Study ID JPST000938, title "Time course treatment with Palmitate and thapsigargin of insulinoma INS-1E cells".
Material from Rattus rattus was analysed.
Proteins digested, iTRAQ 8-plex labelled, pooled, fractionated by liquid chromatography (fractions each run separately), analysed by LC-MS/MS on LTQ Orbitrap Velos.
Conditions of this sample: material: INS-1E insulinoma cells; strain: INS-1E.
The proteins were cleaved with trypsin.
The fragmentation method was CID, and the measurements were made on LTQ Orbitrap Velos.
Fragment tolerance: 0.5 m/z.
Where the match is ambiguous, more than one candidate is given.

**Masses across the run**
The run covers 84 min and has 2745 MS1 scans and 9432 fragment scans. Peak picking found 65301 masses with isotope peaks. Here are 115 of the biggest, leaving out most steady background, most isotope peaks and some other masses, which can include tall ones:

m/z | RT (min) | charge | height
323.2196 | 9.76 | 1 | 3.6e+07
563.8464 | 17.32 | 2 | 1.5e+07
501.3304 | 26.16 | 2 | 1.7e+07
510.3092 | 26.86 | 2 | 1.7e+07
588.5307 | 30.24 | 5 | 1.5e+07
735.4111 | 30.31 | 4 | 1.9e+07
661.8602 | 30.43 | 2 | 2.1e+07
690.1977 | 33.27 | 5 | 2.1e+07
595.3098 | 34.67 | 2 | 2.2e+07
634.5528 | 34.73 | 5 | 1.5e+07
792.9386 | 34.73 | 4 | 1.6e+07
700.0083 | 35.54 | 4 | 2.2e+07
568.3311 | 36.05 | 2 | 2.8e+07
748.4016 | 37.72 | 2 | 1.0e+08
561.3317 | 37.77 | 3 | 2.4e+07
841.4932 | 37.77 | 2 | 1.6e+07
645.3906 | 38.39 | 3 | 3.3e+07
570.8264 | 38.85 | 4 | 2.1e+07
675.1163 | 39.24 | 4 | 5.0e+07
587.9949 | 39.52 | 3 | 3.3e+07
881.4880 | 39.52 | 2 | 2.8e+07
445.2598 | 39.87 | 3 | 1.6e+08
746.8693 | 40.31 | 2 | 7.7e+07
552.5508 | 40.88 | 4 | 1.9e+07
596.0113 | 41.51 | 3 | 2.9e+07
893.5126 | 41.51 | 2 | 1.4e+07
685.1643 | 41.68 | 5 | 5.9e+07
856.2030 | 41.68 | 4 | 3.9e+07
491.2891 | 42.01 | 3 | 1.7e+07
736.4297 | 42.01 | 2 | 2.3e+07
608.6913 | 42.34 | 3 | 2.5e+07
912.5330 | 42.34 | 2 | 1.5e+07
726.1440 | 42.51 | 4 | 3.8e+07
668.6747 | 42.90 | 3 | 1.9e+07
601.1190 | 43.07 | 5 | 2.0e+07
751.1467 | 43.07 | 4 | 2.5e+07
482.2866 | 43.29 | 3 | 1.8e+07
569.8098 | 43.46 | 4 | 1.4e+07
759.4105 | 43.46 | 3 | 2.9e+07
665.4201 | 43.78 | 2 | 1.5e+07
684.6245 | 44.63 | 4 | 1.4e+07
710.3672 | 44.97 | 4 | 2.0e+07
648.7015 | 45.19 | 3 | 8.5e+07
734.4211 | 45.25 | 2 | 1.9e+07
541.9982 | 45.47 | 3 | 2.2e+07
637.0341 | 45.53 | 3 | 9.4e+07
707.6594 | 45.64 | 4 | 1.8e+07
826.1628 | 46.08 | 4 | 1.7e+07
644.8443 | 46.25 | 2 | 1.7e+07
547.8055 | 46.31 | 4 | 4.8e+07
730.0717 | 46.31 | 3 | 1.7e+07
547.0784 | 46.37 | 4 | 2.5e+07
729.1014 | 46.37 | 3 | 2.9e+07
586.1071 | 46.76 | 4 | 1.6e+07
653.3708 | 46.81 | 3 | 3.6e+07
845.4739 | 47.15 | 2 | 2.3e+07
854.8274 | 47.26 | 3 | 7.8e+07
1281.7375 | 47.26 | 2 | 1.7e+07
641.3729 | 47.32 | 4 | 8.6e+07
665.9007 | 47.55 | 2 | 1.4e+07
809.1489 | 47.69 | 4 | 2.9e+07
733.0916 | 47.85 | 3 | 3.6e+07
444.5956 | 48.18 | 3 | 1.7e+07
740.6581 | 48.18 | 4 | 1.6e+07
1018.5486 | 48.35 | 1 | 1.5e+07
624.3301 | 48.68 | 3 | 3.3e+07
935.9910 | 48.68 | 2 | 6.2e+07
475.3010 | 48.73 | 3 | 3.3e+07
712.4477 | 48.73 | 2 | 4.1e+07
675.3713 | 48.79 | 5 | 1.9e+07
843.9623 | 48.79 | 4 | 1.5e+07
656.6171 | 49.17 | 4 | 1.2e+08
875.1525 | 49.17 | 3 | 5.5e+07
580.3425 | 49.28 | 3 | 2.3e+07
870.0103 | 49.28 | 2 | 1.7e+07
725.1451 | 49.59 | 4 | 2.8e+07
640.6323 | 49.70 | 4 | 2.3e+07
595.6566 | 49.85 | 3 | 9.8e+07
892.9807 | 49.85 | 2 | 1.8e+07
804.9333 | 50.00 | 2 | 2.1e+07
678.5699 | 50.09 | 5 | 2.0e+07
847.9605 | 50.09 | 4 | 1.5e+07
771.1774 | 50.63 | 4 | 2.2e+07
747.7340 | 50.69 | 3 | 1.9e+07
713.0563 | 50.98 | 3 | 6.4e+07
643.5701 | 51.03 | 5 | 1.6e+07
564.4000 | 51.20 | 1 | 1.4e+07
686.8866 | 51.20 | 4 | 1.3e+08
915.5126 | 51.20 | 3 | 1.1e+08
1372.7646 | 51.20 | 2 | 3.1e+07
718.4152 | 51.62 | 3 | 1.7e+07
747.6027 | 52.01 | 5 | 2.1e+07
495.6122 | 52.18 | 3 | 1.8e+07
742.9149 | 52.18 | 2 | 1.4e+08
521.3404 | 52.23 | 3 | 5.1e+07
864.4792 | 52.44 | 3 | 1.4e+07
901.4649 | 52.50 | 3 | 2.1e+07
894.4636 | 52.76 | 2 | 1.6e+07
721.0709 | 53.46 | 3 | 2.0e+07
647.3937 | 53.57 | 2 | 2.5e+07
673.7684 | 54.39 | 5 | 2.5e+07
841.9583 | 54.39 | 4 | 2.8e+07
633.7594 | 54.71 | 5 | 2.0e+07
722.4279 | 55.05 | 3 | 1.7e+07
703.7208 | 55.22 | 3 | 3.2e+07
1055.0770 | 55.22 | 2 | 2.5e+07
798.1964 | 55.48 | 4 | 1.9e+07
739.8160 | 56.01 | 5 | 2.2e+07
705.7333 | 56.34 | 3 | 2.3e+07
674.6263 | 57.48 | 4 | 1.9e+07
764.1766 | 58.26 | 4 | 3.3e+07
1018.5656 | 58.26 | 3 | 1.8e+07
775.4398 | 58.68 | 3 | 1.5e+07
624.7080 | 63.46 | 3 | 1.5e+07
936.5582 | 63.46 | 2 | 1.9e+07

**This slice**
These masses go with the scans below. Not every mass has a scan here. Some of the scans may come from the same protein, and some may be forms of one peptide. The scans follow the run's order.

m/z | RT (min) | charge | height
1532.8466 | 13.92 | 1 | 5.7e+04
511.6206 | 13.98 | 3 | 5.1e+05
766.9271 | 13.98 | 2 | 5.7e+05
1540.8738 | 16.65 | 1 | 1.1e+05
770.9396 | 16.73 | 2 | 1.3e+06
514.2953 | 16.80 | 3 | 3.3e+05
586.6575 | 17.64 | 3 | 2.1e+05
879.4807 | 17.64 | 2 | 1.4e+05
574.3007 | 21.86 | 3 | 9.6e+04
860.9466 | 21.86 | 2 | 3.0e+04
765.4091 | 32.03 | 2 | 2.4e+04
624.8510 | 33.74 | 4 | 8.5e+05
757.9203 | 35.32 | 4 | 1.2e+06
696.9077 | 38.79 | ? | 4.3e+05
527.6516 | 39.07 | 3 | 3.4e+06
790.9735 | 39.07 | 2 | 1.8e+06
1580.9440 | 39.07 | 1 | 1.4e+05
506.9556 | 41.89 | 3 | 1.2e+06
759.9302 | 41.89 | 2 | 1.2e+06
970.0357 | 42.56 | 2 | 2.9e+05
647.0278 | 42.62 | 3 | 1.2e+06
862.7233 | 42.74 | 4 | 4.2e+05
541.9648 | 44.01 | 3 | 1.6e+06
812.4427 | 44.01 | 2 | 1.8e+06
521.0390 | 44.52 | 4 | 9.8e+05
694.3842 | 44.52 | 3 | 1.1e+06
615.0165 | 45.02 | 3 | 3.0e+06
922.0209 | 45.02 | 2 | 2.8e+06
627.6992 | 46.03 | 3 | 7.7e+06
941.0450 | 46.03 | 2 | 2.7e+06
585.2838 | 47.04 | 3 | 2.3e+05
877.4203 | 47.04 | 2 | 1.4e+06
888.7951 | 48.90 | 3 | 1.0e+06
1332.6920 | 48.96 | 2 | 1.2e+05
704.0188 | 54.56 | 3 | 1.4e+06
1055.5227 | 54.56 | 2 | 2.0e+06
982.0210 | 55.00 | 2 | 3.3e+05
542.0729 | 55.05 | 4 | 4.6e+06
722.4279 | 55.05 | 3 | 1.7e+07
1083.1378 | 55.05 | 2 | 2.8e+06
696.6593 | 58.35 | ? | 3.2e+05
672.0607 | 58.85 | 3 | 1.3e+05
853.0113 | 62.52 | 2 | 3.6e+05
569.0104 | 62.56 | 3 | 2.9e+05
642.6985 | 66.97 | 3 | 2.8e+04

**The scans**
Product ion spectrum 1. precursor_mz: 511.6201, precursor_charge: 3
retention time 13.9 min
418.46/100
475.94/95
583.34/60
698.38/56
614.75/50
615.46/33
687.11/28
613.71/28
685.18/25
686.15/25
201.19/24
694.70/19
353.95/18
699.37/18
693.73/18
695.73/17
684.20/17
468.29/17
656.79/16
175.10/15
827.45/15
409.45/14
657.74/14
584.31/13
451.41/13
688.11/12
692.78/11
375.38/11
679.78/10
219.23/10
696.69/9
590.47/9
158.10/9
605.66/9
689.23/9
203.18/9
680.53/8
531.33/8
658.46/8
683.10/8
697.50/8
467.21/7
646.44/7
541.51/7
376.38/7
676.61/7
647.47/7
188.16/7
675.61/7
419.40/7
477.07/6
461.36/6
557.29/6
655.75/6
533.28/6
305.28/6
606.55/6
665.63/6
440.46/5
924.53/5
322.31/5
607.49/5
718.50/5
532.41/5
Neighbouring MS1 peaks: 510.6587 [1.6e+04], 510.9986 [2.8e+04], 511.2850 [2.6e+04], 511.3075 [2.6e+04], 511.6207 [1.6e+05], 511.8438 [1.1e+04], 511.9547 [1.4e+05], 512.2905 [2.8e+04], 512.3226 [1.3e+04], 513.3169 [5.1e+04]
Peak annotations: 175.10 = y1+, 353.95 = y3++, 418.46 = y4++, 475.94 = y5++, 533.28 = y6++, 468.29 = b1+, 583.34 = b2+, 698.38 = b3+, 827.45 = b4+, 679.78 = b6++, 158.10 = y1-NH3+, 590.47 = y2-NH3+, 409.45 = y4-H2O++, 584.31 = b2+ M+1, 699.37 = b3+ M+1
Proposed peptide: (itraq8)-YDDEVK(itraq8)R
Estimated confidence: 99%

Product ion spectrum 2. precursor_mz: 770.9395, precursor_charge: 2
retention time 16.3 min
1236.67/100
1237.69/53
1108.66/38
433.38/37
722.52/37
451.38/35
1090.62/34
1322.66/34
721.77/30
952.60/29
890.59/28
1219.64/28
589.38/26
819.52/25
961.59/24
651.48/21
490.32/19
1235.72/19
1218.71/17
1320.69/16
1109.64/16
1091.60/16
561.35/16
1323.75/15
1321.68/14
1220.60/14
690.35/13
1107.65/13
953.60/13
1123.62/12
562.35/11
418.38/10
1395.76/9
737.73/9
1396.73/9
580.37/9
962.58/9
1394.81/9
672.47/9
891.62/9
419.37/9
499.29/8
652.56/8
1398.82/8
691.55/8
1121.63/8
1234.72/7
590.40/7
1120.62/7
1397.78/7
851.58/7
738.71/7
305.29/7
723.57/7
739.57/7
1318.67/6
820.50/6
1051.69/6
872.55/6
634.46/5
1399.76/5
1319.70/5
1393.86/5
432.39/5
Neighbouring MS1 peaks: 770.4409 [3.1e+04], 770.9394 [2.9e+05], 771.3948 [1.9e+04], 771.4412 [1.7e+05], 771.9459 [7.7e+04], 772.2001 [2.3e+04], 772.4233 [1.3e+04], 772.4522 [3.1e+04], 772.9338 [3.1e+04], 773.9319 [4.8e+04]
Peak annotations: 451.38 = y1+, 580.37 = y2+, 651.48 = y3+, 722.52 = y4+, 851.58 = y5+, 952.60 = y6+, 1051.69 = y7+, 1108.66 = y8+, 433.38 = b1+, 490.32 = b2+, 589.38 = b3+, 690.35 = b4+, 819.52 = b5+, 890.59 = b6+, 961.59 = b7+, 1090.62 = b8+, 634.46 = y3-NH3+, 672.47 = b4-H2O+, 872.55 = b6-H2O+, 561.35 = a3+, 590.40 = b3+ M+1, 652.56 = y3+ M+1, 723.57 = y4+ M+1, 820.50 = b5+ M+1, 891.62 = b6+ M+1, 953.60 = y6+ M+1, 962.58 = b7+ M+1, 1109.64 = y8+ M+1
Proposed peptide: (itraq8)-QGVTEAAEK(itraq8)
Estimated confidence: 99%

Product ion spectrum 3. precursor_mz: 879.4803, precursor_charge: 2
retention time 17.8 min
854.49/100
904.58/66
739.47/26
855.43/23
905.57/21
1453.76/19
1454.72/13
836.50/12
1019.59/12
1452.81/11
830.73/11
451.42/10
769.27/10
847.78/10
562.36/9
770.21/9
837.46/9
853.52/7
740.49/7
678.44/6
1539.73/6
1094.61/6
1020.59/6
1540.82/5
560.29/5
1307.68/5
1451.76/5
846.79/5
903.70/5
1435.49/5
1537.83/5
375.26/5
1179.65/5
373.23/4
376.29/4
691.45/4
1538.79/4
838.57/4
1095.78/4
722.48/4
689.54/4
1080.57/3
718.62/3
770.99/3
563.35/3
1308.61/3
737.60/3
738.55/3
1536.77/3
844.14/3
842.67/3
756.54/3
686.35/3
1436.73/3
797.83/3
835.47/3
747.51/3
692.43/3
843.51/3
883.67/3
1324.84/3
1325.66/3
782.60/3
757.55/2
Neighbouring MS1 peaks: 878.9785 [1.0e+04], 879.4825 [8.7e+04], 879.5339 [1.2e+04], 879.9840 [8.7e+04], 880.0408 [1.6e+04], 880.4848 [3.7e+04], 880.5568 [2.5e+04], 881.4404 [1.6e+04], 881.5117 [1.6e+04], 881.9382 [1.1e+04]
Peak annotations: 451.42 = y1+, 678.44 = y3+, 904.58 = y5+, 1019.59 = y6+, 739.47 = b3+, 854.49 = b4+, 1080.57 = b6+, 1179.65 = b7+, 1307.68 = b8+, 562.36 = y2-NH3+, 722.48 = b3-NH3+, 836.50 = b4-H2O+, 563.35 = y2-NH3+ M+1, 740.49 = b3+ M+1, 855.43 = b4+ M+1, 905.57 = y5+ M+1, 1020.59 = y6+ M+1, 1308.61 = b8+ M+1
Proposed peptide: (itraq8)-RYDDPEVQK(itraq8)
Estimated confidence: 99%

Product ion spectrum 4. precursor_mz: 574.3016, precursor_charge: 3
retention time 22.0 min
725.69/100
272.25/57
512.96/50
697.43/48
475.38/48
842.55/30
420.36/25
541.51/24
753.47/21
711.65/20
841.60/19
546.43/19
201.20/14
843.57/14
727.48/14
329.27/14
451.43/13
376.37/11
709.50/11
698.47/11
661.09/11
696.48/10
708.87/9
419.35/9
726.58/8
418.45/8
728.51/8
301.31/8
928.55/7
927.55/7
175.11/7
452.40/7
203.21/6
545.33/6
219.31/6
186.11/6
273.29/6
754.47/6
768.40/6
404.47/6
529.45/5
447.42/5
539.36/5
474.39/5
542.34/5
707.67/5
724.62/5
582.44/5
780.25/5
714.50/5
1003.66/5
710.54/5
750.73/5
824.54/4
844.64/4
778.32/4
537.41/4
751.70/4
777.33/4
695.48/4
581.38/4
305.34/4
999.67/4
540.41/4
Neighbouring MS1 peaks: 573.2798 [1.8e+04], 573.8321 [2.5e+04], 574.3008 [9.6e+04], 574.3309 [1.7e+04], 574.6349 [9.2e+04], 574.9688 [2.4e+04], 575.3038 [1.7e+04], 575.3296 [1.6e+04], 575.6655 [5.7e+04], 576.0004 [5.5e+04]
Peak annotations: 175.11 = y1+, 272.25 = y2+, 201.20 = y3++, 727.48 = y6+, 512.96 = y9++, 419.35 = b1+, 582.44 = b2+, 697.43 = b3+, 768.40 = b4+, 661.09 = b9++, 725.69 = b10++, 539.36 = y4-H2O+, 709.50 = y6-H2O+, 698.47 = b3+ M+1, 710.54 = y6-H2O+ M+1, 728.51 = y6+ M+1
Proposed peptide: (itraq8)-NYDAPEAVREPR
Estimated confidence: 98%

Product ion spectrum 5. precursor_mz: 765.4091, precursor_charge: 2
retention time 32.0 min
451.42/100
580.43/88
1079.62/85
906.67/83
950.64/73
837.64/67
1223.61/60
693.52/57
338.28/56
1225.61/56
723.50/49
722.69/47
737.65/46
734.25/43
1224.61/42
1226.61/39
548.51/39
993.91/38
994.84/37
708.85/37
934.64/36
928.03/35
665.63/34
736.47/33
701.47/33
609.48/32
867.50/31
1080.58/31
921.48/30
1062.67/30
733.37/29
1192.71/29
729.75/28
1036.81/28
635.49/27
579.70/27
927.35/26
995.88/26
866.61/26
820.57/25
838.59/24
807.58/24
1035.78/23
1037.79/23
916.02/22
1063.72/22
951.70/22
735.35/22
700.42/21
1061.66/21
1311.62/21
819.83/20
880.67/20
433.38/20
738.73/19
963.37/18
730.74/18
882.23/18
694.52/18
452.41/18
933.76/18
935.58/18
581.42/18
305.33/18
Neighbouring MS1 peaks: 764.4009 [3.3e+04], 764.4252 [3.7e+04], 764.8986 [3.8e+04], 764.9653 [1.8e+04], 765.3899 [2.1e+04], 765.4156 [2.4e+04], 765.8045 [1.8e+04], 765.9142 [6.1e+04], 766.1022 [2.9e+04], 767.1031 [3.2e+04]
Peak annotations: 451.42 = y1+, 609.48 = y3+, 723.50 = y4+, 837.64 = y5+, 950.64 = y6+, 1192.71 = y8+, 665.63 = y9++, 338.28 = b3+, 580.43 = b5+, 693.52 = b6+, 807.58 = b7+, 921.48 = b8+, 820.57 = y5-NH3+, 433.38 = b4-H2O+ or y1-H2O+, 1061.66 = b10-H2O+ or y7-H2O+, 1062.67 = y7-NH3+ or b10-NH3+, 1079.62 = y7+ or b10+, 452.41 = y1+ M+1, 581.42 = b5+ M+1, 694.52 = b6+ M+1, 838.59 = y5+ M+1, 951.70 = y6+ M+1
Proposed peptide: (ac)-ASHLELNNGTK(itraq8)
Estimated confidence: 99%

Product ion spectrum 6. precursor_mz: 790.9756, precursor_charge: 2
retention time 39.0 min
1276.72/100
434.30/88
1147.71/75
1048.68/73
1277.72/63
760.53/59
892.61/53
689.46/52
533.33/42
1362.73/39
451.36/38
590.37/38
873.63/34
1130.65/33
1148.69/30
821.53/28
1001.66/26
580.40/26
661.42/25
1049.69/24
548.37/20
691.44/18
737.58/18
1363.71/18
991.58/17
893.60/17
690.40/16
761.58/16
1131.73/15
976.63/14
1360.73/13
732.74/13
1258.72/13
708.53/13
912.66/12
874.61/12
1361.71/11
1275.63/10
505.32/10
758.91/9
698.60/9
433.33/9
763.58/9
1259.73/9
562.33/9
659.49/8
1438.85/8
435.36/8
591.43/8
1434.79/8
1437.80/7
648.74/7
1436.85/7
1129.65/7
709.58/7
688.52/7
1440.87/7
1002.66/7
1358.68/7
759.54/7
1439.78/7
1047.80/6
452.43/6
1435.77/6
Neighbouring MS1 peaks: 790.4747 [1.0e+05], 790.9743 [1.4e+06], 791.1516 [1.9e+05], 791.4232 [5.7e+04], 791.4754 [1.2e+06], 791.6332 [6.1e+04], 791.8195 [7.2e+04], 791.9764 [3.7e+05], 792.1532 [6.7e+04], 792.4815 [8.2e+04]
Peak annotations: 451.36 = y1+, 580.40 = y2+, 708.53 = y3+, 821.53 = y4+, 892.61 = y5+, 991.58 = y6+, 1048.68 = y7+, 1147.71 = y8+, 434.30 = b1+, 533.33 = b2+, 590.37 = b3+, 689.46 = b4+, 760.53 = b5+, 873.63 = b6+, 1001.66 = b7+, 1130.65 = b8+, 433.33 = y1-H2O+, 691.44 = y3-NH3+, 1129.65 = y8-H2O+, 505.32 = a2+, 661.42 = a4+, 562.33 = a3+ or y2-H2O+, 435.36 = b1+ M+1, 452.43 = y1+ M+1, 591.43 = b3+ M+1, 709.58 = y3+ M+1, 761.58 = b5+ M+1, 893.60 = y5+ M+1, 1002.66 = b7+ M+1, 1049.69 = y7+ M+1, 1131.73 = b8+ M+1, 1148.69 = y8+ M+1
Proposed peptide: (itraq8)-EVGVALQEK(itraq8)
Estimated confidence: 99%

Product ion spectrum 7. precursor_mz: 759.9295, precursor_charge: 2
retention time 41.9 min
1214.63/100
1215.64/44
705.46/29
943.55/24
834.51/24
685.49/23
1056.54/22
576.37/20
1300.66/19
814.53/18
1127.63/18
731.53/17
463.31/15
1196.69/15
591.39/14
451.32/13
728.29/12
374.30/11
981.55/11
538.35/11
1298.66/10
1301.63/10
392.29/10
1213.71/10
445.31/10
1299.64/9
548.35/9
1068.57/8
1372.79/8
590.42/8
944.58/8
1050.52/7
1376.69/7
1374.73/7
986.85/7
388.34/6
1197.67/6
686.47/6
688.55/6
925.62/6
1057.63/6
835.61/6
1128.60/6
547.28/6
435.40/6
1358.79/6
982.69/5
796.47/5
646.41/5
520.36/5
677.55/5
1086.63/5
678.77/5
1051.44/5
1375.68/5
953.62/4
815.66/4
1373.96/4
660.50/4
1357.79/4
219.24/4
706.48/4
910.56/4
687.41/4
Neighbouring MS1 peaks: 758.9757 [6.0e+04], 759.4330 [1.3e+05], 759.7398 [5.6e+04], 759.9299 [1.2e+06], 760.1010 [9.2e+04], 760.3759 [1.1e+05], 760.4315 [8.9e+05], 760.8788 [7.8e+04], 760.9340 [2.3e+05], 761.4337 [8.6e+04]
Peak annotations: 451.32 = y1+, 538.35 = y2+, 685.49 = y3+, 814.53 = y4+, 943.55 = y5+, 1056.54 = y6+, 1127.63 = y7+, 392.29 = b1+, 463.31 = b2+, 576.37 = b3+, 705.46 = b4+, 834.51 = b5+, 981.55 = b6+, 1068.57 = b7+, 520.36 = y2-H2O+, 796.47 = y4-H2O+, 925.62 = y5-H2O+, 445.31 = b2-H2O+, 1050.52 = b7-H2O+, 435.40 = a2+, 548.35 = a3+, 953.62 = a6+, 686.47 = y3+ M+1, 706.48 = b4+ M+1, 815.66 = y4+ M+1, 835.61 = b5+ M+1, 944.58 = y5+ M+1, 982.69 = b6+ M+1, 1051.44 = b7-H2O+ M+1, 1057.63 = y6+ M+1, 1128.60 = y7+ M+1
Proposed peptide: (itraq8)-SALEEFSK(itraq8)
Estimated confidence: 99%

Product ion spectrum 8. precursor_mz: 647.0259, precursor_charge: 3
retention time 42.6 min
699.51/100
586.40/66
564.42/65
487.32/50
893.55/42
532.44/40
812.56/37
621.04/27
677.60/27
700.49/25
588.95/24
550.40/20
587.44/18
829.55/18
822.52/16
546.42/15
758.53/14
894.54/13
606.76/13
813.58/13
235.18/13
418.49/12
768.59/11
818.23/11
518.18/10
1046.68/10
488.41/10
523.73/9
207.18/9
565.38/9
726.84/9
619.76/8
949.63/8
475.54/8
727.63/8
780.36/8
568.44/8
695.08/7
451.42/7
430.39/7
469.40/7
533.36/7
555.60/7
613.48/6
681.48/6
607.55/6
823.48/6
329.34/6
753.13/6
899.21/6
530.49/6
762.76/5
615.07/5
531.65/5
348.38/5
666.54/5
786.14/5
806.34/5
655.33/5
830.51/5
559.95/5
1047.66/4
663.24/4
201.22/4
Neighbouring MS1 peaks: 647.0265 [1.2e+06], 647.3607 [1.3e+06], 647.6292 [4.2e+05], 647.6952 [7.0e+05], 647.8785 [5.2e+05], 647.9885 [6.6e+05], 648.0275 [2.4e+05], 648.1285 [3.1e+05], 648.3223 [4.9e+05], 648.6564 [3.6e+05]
Peak annotations: 329.34 = y3+, 430.39 = y4+, 487.32 = y5+, 586.40 = y6+, 699.51 = y7+, 812.56 = y8+, 949.63 = y9+, 475.54 = y9++, 1046.68 = y10+, 523.73 = y10++, 418.49 = b1+, 546.42 = b2+, 822.52 = b4+, 893.55 = b5+, 564.42 = b7++, 621.04 = b8++, 677.60 = b9++, 726.84 = b10++, 469.40 = y5-H2O+, 568.44 = y6-H2O+, 681.48 = y7-H2O+, 550.40 = y11-H2O++, 488.41 = y5+ M+1, 587.44 = y6+ M+1, 700.49 = y7+ M+1, 813.58 = y8+ M+1, 823.48 = b4+ M+1, 894.54 = b5+ M+1, 1047.66 = y10+ M+1
Proposed peptide: (itraq8)-LQM(ox)EAPHIIVGTPGR
Estimated confidence: 99%

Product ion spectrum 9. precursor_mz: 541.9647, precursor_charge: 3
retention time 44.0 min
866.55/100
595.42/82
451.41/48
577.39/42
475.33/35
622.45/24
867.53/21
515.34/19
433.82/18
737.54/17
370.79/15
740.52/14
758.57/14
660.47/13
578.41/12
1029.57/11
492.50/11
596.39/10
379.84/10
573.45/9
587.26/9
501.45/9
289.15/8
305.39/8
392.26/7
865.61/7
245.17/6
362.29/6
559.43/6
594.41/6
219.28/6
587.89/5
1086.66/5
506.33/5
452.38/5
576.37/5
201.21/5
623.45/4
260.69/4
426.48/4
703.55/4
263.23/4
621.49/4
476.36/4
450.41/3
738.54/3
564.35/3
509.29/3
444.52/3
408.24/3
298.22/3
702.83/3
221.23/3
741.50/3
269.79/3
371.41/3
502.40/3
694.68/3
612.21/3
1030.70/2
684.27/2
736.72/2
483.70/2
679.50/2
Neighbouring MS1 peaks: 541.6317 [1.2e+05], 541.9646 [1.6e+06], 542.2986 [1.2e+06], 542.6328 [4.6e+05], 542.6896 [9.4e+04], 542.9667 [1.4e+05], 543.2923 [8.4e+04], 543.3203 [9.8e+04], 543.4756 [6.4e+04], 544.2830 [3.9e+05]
Peak annotations: 451.41 = y1+, 269.79 = y2++, 595.42 = y3+, 298.22 = y3++, 758.57 = y4+, 379.84 = y4++, 444.52 = y5++, 362.29 = b1+, 475.33 = b2+, 622.45 = b3+, 737.54 = b4+, 866.55 = b5+, 433.82 = b5++, 1029.57 = b6+, 515.34 = b6++, 1086.66 = b7+, 587.26 = b8++, 577.39 = y3-H2O+, 740.52 = y4-H2O+, 370.79 = y4-H2O++, 506.33 = b6-H2O++, 594.41 = a3+, 452.38 = y1+ M+1, 476.36 = b2+ M+1, 596.39 = y3+ M+1, 623.45 = b3+ M+1, 738.54 = b4+ M+1, 867.53 = b5+ M+1, 1030.70 = b6+ M+1
Proposed peptide: (itraq8)-GLFDEYGSK(itraq8)
Estimated confidence: 99%

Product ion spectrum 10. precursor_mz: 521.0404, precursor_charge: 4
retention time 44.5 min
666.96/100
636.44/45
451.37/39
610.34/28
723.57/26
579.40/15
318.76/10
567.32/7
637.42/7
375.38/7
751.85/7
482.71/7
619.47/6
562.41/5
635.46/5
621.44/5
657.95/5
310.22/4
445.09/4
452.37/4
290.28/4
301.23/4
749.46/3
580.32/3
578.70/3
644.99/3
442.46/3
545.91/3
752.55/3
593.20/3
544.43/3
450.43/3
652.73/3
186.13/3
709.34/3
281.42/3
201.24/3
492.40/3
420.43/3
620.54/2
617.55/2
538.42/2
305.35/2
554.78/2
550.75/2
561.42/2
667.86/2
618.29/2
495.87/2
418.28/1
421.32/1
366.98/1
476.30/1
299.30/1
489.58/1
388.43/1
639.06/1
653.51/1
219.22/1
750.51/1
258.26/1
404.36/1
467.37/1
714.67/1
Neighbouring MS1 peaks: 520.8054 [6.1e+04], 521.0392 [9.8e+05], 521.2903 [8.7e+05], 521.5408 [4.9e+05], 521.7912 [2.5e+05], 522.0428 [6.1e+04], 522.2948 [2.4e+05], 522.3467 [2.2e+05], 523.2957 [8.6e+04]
Peak annotations: 451.37 = y1+, 579.40 = y2+, 636.44 = y3+, 318.76 = y3++, 749.46 = y4+, 610.34 = b8++, 666.96 = b9++, 723.57 = b10++, 452.37 = y1+ M+1, 580.32 = y2+ M+1, 637.42 = y3+ M+1, 750.51 = y4+ M+1
Proposed peptide: (itraq8)-HIFGESDELIGQK(itraq8)
Estimated confidence: 99%

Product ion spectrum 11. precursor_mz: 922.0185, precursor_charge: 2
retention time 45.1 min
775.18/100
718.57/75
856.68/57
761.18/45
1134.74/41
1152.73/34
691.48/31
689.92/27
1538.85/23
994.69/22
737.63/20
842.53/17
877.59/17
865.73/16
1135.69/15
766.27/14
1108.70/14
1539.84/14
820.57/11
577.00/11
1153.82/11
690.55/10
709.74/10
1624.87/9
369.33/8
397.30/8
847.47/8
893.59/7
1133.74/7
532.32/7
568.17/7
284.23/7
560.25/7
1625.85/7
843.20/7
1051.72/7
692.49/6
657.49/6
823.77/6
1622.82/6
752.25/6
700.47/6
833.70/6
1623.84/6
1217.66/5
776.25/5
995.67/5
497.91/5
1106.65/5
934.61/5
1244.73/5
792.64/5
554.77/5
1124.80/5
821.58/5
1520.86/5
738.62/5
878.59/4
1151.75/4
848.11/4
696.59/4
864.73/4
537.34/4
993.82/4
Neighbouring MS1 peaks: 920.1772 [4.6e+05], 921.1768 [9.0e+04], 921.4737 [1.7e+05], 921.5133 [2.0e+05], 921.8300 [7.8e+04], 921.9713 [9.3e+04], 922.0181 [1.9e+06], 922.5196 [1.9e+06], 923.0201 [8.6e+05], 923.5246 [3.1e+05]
Peak annotations: 691.48 = y6+, 792.64 = y7+, 1106.65 = y10+, 737.63 = b1+, 865.73 = b2+, 994.69 = b3+, 1051.72 = b4+, 1152.73 = b5+, 577.00 = b5++, 689.92 = b7++, 718.57 = b8++, 775.18 = b9++, 856.68 = b10++, 1134.74 = b5-H2O+, 766.27 = b9-H2O++, 1124.80 = a5+, 709.74 = a1+ or b8-H2O++, 692.49 = y6+ M+1, 738.62 = b1+ M+1, 995.67 = b3+ M+1, 1135.69 = b5-H2O+ M+1, 1153.82 = b5+ M+1
Proposed peptide: (itraq8)-K(itraq8)QEGTPEGLYL
Estimated confidence: 99%

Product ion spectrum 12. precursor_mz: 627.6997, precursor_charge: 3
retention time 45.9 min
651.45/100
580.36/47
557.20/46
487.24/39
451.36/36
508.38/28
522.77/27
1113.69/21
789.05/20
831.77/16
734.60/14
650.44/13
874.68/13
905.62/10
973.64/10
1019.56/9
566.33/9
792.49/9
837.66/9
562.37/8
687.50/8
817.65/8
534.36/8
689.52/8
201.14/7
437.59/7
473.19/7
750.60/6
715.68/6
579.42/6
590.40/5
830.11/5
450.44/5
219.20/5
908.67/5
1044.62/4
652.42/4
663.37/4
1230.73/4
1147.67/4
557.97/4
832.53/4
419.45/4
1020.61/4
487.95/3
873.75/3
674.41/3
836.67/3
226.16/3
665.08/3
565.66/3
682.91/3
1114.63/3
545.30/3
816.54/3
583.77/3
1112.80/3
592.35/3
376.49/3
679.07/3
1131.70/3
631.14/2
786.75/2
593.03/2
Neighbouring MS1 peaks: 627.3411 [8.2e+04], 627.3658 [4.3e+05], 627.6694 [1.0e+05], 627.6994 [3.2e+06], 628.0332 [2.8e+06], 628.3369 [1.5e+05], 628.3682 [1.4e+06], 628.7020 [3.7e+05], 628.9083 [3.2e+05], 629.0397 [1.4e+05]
Peak annotations: 451.36 = y1+, 580.36 = y2+, 651.45 = y3+, 750.60 = y4+, 837.66 = y5+, 419.45 = y5++, 908.67 = y6+, 590.40 = b3+, 689.52 = b4+, 817.65 = b5+, 874.68 = b6+, 973.64 = b7+, 487.24 = b7++, 1044.62 = b8+, 522.77 = b8++, 1131.70 = b9+, 566.33 = b9++, 1230.73 = b10+, 1113.69 = b9-H2O+, 557.20 = b9-H2O++, 562.37 = a3+ or y2-H2O+, 652.42 = y3+ M+1, 1114.63 = b9-H2O+ M+1
Proposed peptide: (itraq8)-EGVVQGVASVAEK(itraq8)
Estimated confidence: 99%

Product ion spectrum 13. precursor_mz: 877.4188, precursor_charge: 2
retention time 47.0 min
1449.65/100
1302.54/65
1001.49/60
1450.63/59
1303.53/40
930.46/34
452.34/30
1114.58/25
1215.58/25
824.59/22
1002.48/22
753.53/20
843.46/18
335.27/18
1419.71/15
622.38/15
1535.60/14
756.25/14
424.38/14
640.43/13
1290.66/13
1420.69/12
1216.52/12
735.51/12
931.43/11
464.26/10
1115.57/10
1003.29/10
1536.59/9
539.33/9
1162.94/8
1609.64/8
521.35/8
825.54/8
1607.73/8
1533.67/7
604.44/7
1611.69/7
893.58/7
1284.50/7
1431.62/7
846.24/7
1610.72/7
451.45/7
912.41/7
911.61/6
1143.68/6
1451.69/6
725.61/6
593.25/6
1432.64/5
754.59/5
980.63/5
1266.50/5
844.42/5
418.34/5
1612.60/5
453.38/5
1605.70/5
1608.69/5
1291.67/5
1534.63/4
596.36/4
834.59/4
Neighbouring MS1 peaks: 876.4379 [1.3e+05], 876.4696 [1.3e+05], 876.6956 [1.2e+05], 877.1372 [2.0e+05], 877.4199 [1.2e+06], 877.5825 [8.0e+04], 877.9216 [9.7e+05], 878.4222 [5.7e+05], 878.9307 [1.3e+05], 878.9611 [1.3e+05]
Peak annotations: 335.27 = y2+, 464.26 = y3+, 593.25 = y4+, 756.25 = y5+, 843.46 = y6+, 930.46 = y7+, 1001.49 = y8+, 1114.58 = y9+, 1215.58 = y10+, 1302.54 = y11+, 452.34 = b1+, 539.33 = b2+, 640.43 = b3+, 753.53 = b4+, 824.59 = b5+, 911.61 = b6+, 1290.66 = b9+, 1419.71 = b10+, 912.41 = y7-H2O+, 521.35 = b2-H2O+, 622.38 = b3-H2O+, 735.51 = b4-H2O+, 893.58 = b6-H2O+, 980.63 = b7-H2O+, 1143.68 = b8-H2O+, 424.38 = a1+, 725.61 = a4+, 453.38 = b1+ M+1, 754.59 = b4+ M+1, 825.54 = b5+ M+1, 844.42 = y6+ M+1, 931.43 = y7+ M+1, 1002.48 = y8+ M+1, 1115.57 = y9+ M+1, 1216.52 = y10+ M+1, 1291.67 = b9+ M+1, 1303.53 = y11+ M+1, 1420.69 = b10+ M+1
Proposed peptide: (itraq8)-FSTIASSYEEC(cam)R
Estimated confidence: 99%

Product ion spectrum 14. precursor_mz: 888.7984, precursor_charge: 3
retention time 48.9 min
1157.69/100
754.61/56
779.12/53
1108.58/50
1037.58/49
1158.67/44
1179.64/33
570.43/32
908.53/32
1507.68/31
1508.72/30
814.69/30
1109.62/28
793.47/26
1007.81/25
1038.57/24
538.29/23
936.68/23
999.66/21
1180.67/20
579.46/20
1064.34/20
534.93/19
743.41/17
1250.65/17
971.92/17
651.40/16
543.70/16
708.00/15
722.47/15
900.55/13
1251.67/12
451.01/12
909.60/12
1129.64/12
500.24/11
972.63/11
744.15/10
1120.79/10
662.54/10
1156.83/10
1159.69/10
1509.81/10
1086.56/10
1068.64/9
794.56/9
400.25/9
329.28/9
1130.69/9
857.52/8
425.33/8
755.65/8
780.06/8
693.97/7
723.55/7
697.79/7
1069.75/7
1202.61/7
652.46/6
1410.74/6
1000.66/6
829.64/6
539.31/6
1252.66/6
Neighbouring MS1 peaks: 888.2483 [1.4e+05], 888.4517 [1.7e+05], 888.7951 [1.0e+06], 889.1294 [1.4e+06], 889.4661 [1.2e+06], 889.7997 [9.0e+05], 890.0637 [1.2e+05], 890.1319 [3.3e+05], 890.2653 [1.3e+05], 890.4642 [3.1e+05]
Peak annotations: 425.33 = y3+, 538.29 = y4+, 651.40 = y5+, 722.47 = y6+, 793.47 = y7+, 908.53 = y8+, 1037.58 = y9+, 1108.58 = y10+, 1179.64 = y11+, 1250.65 = y12+, 1410.74 = y13+, 1507.68 = y14+, 754.61 = y14++, 829.64 = b5+, 900.55 = b6+, 451.01 = b6++, 999.66 = b7+, 500.24 = b7++, 1086.56 = b8+, 1157.69 = b9+, 579.46 = b9++, 708.00 = b11++, 743.41 = b12++, 779.12 = b13++, 814.69 = b14++, 936.68 = b16++, 971.92 = b17++, 1007.81 = b18++, 1064.34 = b19++, 1120.79 = b20++, 1202.61 = b21++, 1068.64 = b8-H2O+, 1129.64 = a9+, 539.31 = y4+ M+1, 652.46 = y5+ M+1, 723.55 = y6+ M+1, 794.56 = y7+ M+1, 909.60 = y8+ M+1, 1000.66 = b7+ M+1, 1038.57 = y9+ M+1, 1069.75 = b8-H2O+ M+1, 1109.62 = y10+ M+1, 1158.67 = b9+ M+1, 1180.67 = y11+ M+1, 1251.67 = y12+ M+1, 1508.72 = y14+ M+1
Proposed peptide: (itraq8)-ERPAAAVSAPC(cam)AAAEDAAILYSR
Estimated confidence: 99%

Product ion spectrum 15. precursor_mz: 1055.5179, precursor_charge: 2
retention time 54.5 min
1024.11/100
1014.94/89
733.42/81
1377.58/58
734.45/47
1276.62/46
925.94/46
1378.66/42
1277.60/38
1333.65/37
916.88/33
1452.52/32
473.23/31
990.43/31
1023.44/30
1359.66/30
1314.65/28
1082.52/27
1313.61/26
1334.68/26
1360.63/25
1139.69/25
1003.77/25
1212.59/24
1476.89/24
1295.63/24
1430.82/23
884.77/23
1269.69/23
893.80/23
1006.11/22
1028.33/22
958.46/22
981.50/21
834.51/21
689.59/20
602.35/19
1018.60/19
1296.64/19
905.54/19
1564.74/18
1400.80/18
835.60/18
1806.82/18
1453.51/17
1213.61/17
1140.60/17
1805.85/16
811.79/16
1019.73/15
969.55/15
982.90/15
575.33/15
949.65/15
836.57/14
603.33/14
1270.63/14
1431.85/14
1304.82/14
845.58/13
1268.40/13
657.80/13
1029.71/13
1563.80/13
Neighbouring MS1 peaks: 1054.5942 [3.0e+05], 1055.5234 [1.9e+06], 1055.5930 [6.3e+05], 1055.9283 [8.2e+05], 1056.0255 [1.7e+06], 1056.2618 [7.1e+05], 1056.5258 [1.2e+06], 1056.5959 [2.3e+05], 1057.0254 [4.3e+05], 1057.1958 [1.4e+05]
Peak annotations: 733.42 = y6+, 834.51 = y7+, 969.55 = b7+, 1082.52 = b8+, 1139.69 = b9+, 1276.62 = b10+, 1377.58 = b11+, 925.94 = b15++, 990.43 = b16++, 1295.63 = y12-NH3+, 1359.66 = b11-H2O+, 734.45 = y6+ M+1, 1140.60 = b9+ M+1, 1277.60 = b10+ M+1, 1296.64 = y12-NH3+ M+1, 1378.66 = b11+ M+1
Proposed peptide: (itraq8)-SM(ox)TASGNLGHTPFLDEL
Estimated confidence: 99%

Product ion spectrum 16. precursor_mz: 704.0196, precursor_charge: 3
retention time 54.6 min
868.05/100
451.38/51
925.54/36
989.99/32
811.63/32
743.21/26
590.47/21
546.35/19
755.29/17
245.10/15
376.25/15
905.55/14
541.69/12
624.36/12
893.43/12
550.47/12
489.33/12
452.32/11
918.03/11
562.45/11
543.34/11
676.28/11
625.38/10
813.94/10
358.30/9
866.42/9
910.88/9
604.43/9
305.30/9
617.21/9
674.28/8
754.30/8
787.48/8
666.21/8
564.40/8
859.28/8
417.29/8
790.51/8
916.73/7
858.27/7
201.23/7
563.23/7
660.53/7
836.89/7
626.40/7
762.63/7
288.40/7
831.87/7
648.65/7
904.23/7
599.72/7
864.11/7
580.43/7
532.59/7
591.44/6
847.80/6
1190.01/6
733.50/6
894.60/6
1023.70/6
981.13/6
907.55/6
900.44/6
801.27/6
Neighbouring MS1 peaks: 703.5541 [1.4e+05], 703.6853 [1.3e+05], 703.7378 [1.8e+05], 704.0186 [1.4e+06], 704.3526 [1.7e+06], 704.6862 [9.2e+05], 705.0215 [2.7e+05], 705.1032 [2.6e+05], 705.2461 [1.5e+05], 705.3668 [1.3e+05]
Same neutral mass as scan 15, in a different charge state and at about the same time. The peaks in common include scan 15's b15++, b16++ and y6+.
Peak annotations: 376.25 = y3+, 489.33 = y4+, 733.50 = y6+, 541.69 = b8++, 811.63 = b13++, 868.05 = b14++, 925.54 = b15++, 989.99 = b16++, 562.45 = y10-H2O++, 981.13 = b16-H2O++
Proposed peptide: (itraq8)-SM(ox)TASGNLGHTPFLDEL
Estimated confidence: 85%
Competing matches: other [15%]

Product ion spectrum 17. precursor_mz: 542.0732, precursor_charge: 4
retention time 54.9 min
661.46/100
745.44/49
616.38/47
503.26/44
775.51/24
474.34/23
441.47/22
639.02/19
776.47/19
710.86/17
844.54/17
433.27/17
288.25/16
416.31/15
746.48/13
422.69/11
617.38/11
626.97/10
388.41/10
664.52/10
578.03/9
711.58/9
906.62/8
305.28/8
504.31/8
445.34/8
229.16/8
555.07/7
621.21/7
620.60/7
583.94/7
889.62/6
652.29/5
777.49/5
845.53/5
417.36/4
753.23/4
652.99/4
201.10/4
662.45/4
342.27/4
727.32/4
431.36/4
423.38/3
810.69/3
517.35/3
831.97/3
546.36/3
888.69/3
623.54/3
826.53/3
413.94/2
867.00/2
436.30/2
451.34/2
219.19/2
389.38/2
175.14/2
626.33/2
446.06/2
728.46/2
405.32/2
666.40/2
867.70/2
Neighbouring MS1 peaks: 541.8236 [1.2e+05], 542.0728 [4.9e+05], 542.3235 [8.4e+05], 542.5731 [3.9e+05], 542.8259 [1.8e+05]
Peak annotations: 175.14 = y1+, 288.25 = y2+, 416.31 = y3+, 503.26 = y4+, 616.38 = y5+, 745.44 = y6+, 844.54 = y7+, 422.69 = y7++, 639.02 = y8++, 810.69 = y11++, 433.27 = b1+, 546.36 = b2+, 889.62 = b5+, 710.86 = b7++, 775.51 = b8++, 826.53 = y7-H2O+, 405.32 = a1+, 661.46 = b3+ or b6++, 417.36 = y3+ M+1, 504.31 = y4+ M+1, 617.38 = y5+ M+1, 746.48 = y6+ M+1, 845.53 = y7+ M+1
Proposed peptide: (itraq8)-QLDDLK(itraq8)VELSQLR
Estimated confidence: 99%

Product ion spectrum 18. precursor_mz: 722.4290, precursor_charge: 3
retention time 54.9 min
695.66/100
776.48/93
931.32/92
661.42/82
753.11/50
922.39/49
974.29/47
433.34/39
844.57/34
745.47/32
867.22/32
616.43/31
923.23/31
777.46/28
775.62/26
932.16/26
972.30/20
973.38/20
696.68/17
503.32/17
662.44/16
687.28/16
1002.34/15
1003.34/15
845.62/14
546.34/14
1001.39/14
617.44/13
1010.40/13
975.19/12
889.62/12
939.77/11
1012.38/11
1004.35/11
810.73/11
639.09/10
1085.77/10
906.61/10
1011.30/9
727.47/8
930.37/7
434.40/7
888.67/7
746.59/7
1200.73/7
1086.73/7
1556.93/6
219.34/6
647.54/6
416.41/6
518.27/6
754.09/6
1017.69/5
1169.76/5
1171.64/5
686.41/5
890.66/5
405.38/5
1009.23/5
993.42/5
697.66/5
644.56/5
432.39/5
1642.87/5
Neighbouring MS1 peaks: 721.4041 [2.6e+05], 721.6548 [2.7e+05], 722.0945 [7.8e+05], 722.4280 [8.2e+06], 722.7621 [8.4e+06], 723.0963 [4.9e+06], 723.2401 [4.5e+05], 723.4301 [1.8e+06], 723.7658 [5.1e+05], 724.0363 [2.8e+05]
Same neutral mass as scan 17, in a different charge state and at about the same time. The peaks in common include scan 17's b8++, y3+, y4+, y5+, y6+, y7+, y8++ and y11++.
Peak annotations: 416.41 = y3+, 503.32 = y4+, 616.43 = y5+, 745.47 = y6+, 844.57 = y7+, 639.09 = y8++, 695.66 = y9++, 753.11 = y10++, 810.73 = y11++, 867.22 = y12++, 433.34 = b1+, 546.34 = b2+, 776.48 = b4+, 889.62 = b5+, 775.62 = b8++, 939.77 = b11++, 727.47 = y6-H2O+, 686.41 = y9-H2O++, 405.38 = a1+, 518.27 = a2+, 661.42 = b3+ or b6++, 434.40 = b1+ M+1, 617.44 = y5+ M+1, 746.59 = y6+ M+1, 777.46 = b4+ M+1, 845.62 = y7+ M+1, 890.66 = b5+ M+1
Proposed peptide: (itraq8)-QLDDLK(itraq8)VELSQLR
Estimated confidence: 99%

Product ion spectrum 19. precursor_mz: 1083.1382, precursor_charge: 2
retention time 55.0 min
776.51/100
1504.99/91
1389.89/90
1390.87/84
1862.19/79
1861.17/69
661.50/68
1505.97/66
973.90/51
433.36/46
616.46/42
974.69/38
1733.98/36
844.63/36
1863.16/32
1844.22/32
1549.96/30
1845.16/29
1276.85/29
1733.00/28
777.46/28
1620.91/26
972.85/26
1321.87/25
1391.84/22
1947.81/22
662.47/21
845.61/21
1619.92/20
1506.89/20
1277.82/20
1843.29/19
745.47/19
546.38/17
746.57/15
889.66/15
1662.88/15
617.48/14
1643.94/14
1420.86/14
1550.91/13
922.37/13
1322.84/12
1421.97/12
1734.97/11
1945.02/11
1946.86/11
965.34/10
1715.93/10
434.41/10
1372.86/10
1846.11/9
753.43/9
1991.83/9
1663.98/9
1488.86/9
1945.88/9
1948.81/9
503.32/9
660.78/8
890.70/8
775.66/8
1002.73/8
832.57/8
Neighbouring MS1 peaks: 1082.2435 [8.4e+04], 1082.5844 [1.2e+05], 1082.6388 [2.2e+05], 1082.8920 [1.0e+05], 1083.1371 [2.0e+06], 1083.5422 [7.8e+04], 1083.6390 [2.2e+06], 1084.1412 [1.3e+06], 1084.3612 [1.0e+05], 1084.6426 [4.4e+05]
Same neutral mass as scan 17, at another charge and at about the same time. Shared peaks include scan 17's b1+, b2+, b5+, b8++, y4+, y5+, y6+ and y7+.
Peak annotations: 503.32 = y4+, 616.46 = y5+, 745.47 = y6+, 844.63 = y7+, 1276.85 = y8+, 1389.89 = y9+, 1504.99 = y10+, 1619.92 = y11+, 1733.00 = y12+, 433.36 = b1+, 546.38 = b2+, 661.50 = b3+, 776.51 = b4+, 889.66 = b5+, 1321.87 = b6+, 1420.86 = b7+, 1549.96 = b8+, 775.66 = b8++, 1372.86 = y9-NH3+, 1861.17 = b11-NH3+, 434.41 = b1+ M+1, 617.48 = y5+ M+1, 662.47 = b3+ M+1, 777.46 = b4+ M+1, 845.61 = y7+ M+1, 890.70 = b5+ M+1, 1277.82 = y8+ M+1, 1322.84 = b6+ M+1, 1390.87 = y9+ M+1, 1421.97 = b7+ M+1, 1505.97 = y10+ M+1, 1550.91 = b8+ M+1, 1733.98 = y12+ M+1, 1862.19 = b11-NH3+ M+1
Proposed peptide: (itraq8)-QLDDLK(itraq8)VELSQLR
Estimated confidence: 99%

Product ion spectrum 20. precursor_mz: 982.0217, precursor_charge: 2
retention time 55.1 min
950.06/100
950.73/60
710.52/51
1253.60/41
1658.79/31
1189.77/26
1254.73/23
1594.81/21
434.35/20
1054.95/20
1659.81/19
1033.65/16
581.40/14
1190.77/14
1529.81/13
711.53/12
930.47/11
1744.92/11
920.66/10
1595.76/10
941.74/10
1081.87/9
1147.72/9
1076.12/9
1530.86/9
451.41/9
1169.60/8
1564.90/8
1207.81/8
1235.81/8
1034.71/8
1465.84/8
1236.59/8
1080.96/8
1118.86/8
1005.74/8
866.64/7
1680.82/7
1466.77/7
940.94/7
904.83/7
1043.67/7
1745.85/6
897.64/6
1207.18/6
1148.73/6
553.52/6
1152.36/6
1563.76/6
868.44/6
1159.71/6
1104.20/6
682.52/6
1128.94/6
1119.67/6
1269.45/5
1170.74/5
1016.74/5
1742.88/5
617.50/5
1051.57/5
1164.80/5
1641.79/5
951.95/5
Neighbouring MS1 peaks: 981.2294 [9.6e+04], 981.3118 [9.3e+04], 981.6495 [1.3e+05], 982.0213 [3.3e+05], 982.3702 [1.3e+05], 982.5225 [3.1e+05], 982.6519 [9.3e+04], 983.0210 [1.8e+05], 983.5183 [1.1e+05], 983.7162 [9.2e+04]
Peak annotations: 451.41 = y1+, 930.47 = y4+, 1043.67 = y5+, 1253.60 = y7+, 1529.81 = y9+, 434.35 = b1+, 581.40 = b2+, 710.52 = b3+, 920.66 = b5+, 1033.65 = b6+, 1147.72 = b7+, 553.52 = a2+, 682.52 = a3+, 1005.74 = a6+, 711.53 = b3+ M+1, 1034.71 = b6+ M+1, 1148.73 = b7+ M+1, 1254.73 = y7+ M+1, 1530.86 = y9+ M+1
Proposed peptide: (itraq8)-EFEPLLNW(diox)M(ox)K(itraq8)
Estimated confidence: 90%

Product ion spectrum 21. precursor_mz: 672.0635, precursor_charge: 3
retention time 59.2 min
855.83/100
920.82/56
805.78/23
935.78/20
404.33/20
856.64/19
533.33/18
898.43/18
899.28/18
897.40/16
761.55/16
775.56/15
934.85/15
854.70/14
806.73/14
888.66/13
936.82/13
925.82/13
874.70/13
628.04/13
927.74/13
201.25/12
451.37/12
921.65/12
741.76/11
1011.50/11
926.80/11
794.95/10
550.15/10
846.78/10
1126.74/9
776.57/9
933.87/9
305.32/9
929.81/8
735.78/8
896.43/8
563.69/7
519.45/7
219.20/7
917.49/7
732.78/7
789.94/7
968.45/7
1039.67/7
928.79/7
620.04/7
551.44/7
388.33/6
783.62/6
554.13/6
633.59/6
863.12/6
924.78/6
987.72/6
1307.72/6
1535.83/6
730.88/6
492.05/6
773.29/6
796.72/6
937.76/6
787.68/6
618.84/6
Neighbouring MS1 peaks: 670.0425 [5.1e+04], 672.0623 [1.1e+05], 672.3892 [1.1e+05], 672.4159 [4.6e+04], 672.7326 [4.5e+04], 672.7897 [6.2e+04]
Peak annotations: 219.20 = y3++, 550.15 = y4+, 492.05 = y5++, 1039.67 = y6+, 1126.74 = y7+, 741.76 = y10++, 805.78 = y11++, 404.33 = b1+, 775.56 = b4+, 888.66 = b5+, 789.94 = b9++, 863.12 = b10++, 920.82 = b11++, 533.33 = b2+ or y4-NH3+, 776.57 = b4+ M+1
Proposed peptide: (itraq8)-VEEILSGK(itraq8)LFDR
Estimated confidence: 99%

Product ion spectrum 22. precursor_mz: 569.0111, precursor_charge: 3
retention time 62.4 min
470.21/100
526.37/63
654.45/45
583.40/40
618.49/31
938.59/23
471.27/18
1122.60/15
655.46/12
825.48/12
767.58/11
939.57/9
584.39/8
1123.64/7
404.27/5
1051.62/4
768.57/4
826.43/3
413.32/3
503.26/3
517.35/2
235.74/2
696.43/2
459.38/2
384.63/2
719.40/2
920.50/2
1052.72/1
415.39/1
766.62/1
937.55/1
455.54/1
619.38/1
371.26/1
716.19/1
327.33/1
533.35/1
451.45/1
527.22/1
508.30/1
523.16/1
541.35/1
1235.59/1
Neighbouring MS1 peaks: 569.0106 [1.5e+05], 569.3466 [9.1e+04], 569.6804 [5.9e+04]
Peak annotations: 470.21 = y4+, 583.40 = y5+, 654.45 = y6+, 767.58 = y7+, 404.27 = b1+, 696.43 = b3+, 825.48 = b4+, 413.32 = b4++, 938.59 = b5+, 1051.62 = b6+, 526.37 = b6++, 1122.60 = b7+, 618.49 = b8++, 517.35 = b6-H2O++, 471.27 = y4+ M+1, 584.39 = y5+ M+1, 655.46 = y6+ M+1, 768.57 = y7+ M+1, 826.43 = b4+ M+1, 939.57 = b5+ M+1, 1052.72 = b6+ M+1, 1123.64 = b7+ M+1
Proposed peptide: (itraq8)-VYEELLAIPVVR
Estimated confidence: 99%

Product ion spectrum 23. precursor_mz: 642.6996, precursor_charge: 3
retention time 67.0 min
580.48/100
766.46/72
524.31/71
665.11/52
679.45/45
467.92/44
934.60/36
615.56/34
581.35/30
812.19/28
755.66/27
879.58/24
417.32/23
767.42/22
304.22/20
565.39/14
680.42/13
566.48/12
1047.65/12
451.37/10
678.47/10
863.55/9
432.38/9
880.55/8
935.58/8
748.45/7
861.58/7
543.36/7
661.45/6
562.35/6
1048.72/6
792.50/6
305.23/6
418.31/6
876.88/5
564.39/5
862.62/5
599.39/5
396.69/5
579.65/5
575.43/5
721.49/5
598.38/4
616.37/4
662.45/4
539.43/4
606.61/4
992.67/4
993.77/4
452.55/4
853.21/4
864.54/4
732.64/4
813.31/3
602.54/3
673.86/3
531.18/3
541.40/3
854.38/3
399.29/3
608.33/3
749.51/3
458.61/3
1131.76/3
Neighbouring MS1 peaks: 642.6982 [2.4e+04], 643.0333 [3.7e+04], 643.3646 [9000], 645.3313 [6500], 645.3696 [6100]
Peak annotations: 304.22 = y2+, 417.32 = y3+, 679.45 = y5+, 766.46 = y6+, 879.58 = y7+, 992.67 = y8+, 608.33 = b3+, 721.49 = b4+, 792.50 = b5+, 863.55 = b6+, 934.60 = b7+, 467.92 = b7++, 1047.65 = b8+, 524.31 = b8++, 755.66 = b12++, 812.19 = b13++, 399.29 = y3-H2O+, 562.35 = y4-H2O+, 661.45 = y5-H2O+, 748.45 = y6-H2O+, 861.58 = y7-H2O+, 615.56 = b10-H2O++, 665.11 = b11-H2O++, 451.37 = a2+, 580.48 = y4+ or a3+, 418.31 = y3+ M+1, 680.42 = y5+ M+1, 767.42 = y6+ M+1, 862.62 = y7-H2O+ M+1, 864.54 = b6+ M+1, 880.55 = y7+ M+1, 935.58 = b7+ M+1, 1048.72 = b8+ M+1
Proposed peptide: (itraq8)-SSELAAALLSVYLER
Estimated confidence: 99%

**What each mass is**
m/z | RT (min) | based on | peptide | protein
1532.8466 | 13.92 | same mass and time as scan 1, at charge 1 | (itraq8)-YDDEVK(itraq8)R | Ndufs3
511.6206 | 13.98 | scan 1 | (itraq8)-YDDEVK(itraq8)R | Ndufs3
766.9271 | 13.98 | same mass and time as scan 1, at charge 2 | (itraq8)-YDDEVK(itraq8)R | Ndufs3
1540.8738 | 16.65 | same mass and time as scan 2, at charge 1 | (itraq8)-QGVTEAAEK(itraq8) | Sncb (or a close relative)
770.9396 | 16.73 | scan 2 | (itraq8)-QGVTEAAEK(itraq8) | Sncb (or a close relative)
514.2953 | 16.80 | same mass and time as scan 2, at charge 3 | (itraq8)-QGVTEAAEK(itraq8) | Sncb (or a close relative)
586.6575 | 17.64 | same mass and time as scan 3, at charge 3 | (itraq8)-RYDDPEVQK(itraq8) | Hspa9
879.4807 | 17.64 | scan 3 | (itraq8)-RYDDPEVQK(itraq8) | Hspa9
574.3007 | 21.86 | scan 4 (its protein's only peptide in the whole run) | (itraq8)-NYDAPEAVREPR | Pla2g6 (rests on one peptide)
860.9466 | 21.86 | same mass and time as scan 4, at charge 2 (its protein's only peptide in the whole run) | (itraq8)-NYDAPEAVREPR | Pla2g6 (rests on one peptide)
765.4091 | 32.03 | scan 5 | (ac)-ASHLELNNGTK(itraq8) | Akr1b1
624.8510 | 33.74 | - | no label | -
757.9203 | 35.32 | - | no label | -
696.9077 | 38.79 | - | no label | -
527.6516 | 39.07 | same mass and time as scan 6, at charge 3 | (itraq8)-EVGVALQEK(itraq8) | Akr1b1
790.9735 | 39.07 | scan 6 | (itraq8)-EVGVALQEK(itraq8) | Akr1b1
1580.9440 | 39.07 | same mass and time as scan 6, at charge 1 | (itraq8)-EVGVALQEK(itraq8) | Akr1b1
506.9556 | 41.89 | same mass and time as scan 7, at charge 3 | (itraq8)-SALEEFSK(itraq8) | Smarcc2
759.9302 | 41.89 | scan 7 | (itraq8)-SALEEFSK(itraq8) | Smarcc2
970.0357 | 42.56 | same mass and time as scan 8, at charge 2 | (itraq8)-LQM(ox)EAPHIIVGTPGR | Eif4a1
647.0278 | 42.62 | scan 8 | (itraq8)-LQM(ox)EAPHIIVGTPGR | Eif4a1
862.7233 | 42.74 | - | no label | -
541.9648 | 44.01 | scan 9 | (itraq8)-GLFDEYGSK(itraq8) | Hsp90b1
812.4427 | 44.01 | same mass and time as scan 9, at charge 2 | (itraq8)-GLFDEYGSK(itraq8) | Hsp90b1
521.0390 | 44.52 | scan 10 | (itraq8)-HIFGESDELIGQK(itraq8) | Tpi1
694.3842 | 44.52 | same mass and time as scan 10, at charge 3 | (itraq8)-HIFGESDELIGQK(itraq8) | Tpi1
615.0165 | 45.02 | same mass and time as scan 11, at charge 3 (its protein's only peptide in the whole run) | (itraq8)-K(itraq8)QEGTPEGLYL | Psmc1 (rests on one peptide)
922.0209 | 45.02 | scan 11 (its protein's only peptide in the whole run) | (itraq8)-K(itraq8)QEGTPEGLYL | Psmc1 (rests on one peptide)
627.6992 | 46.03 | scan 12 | (itraq8)-EGVVQGVASVAEK(itraq8) | Sncb
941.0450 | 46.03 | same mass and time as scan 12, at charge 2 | (itraq8)-EGVVQGVASVAEK(itraq8) | Sncb
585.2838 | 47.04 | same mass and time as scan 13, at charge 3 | (itraq8)-FSTIASSYEEC(cam)R | Dpp3
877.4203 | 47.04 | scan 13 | (itraq8)-FSTIASSYEEC(cam)R | Dpp3
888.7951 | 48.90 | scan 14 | (itraq8)-ERPAAAVSAPC(cam)AAAEDAAILYSR | Eprs1
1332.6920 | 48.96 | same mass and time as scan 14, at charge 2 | (itraq8)-ERPAAAVSAPC(cam)AAAEDAAILYSR | Eprs1
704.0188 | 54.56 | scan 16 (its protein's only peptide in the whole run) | (itraq8)-SM(ox)TASGNLGHTPFLDEL | Uqcrc2 (rests on one peptide)
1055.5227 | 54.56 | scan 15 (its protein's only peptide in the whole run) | (itraq8)-SM(ox)TASGNLGHTPFLDEL | Uqcrc2 (rests on one peptide)
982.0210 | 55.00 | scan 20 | (itraq8)-EFEPLLNW(diox)M(ox)K(itraq8) | Hsp90b1
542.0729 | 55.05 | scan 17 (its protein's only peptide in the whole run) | (itraq8)-QLDDLK(itraq8)VELSQLR | Rpl35 (rests on one peptide)
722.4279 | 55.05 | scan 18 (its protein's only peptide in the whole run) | (itraq8)-QLDDLK(itraq8)VELSQLR | Rpl35 (rests on one peptide)
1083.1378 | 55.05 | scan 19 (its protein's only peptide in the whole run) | (itraq8)-QLDDLK(itraq8)VELSQLR | Rpl35 (rests on one peptide)
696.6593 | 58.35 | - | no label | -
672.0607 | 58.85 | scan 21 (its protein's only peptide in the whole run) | (itraq8)-VEEILSGK(itraq8)LFDR | Far1 (rests on one peptide)
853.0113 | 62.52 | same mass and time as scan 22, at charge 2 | (itraq8)-VYEELLAIPVVR | Eprs1
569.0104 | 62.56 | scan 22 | (itraq8)-VYEELLAIPVVR | Eprs1
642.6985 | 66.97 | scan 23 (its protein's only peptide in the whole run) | (itraq8)-SSELAAALLSVYLER | Esyt1 (rests on one peptide)

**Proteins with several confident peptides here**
- Scans 2 and 12: 2 peptides of Beta-synuclein (Sncb, Q63754, Rattus norvegicus). These scans cover residues 24-32 and 46-58 of its 137 residues. 1 of the peptides could also come from a close relative.
- Scans 5 and 6: 2 peptides of Aldo-keto reductase family 1 member B1 (Akr1b1, P07943, Rattus norvegicus). These scans cover residues 2-12 and 54-62 of its 316 residues.
- Scans 9 and 20: 2 peptides of Endoplasmin (Hsp90b1, Q66HD0, Rattus norvegicus). These scans cover residues 396-404 and 614-623 of its 804 residues.
- Scans 14 and 22: 2 peptides of Bifunctional glutamate/proline--tRNA ligase (Eprs1, A0A8I6GJ92, Rattus norvegicus). These scans cover residues 741-763 and 1203-1214 of its 1519 residues.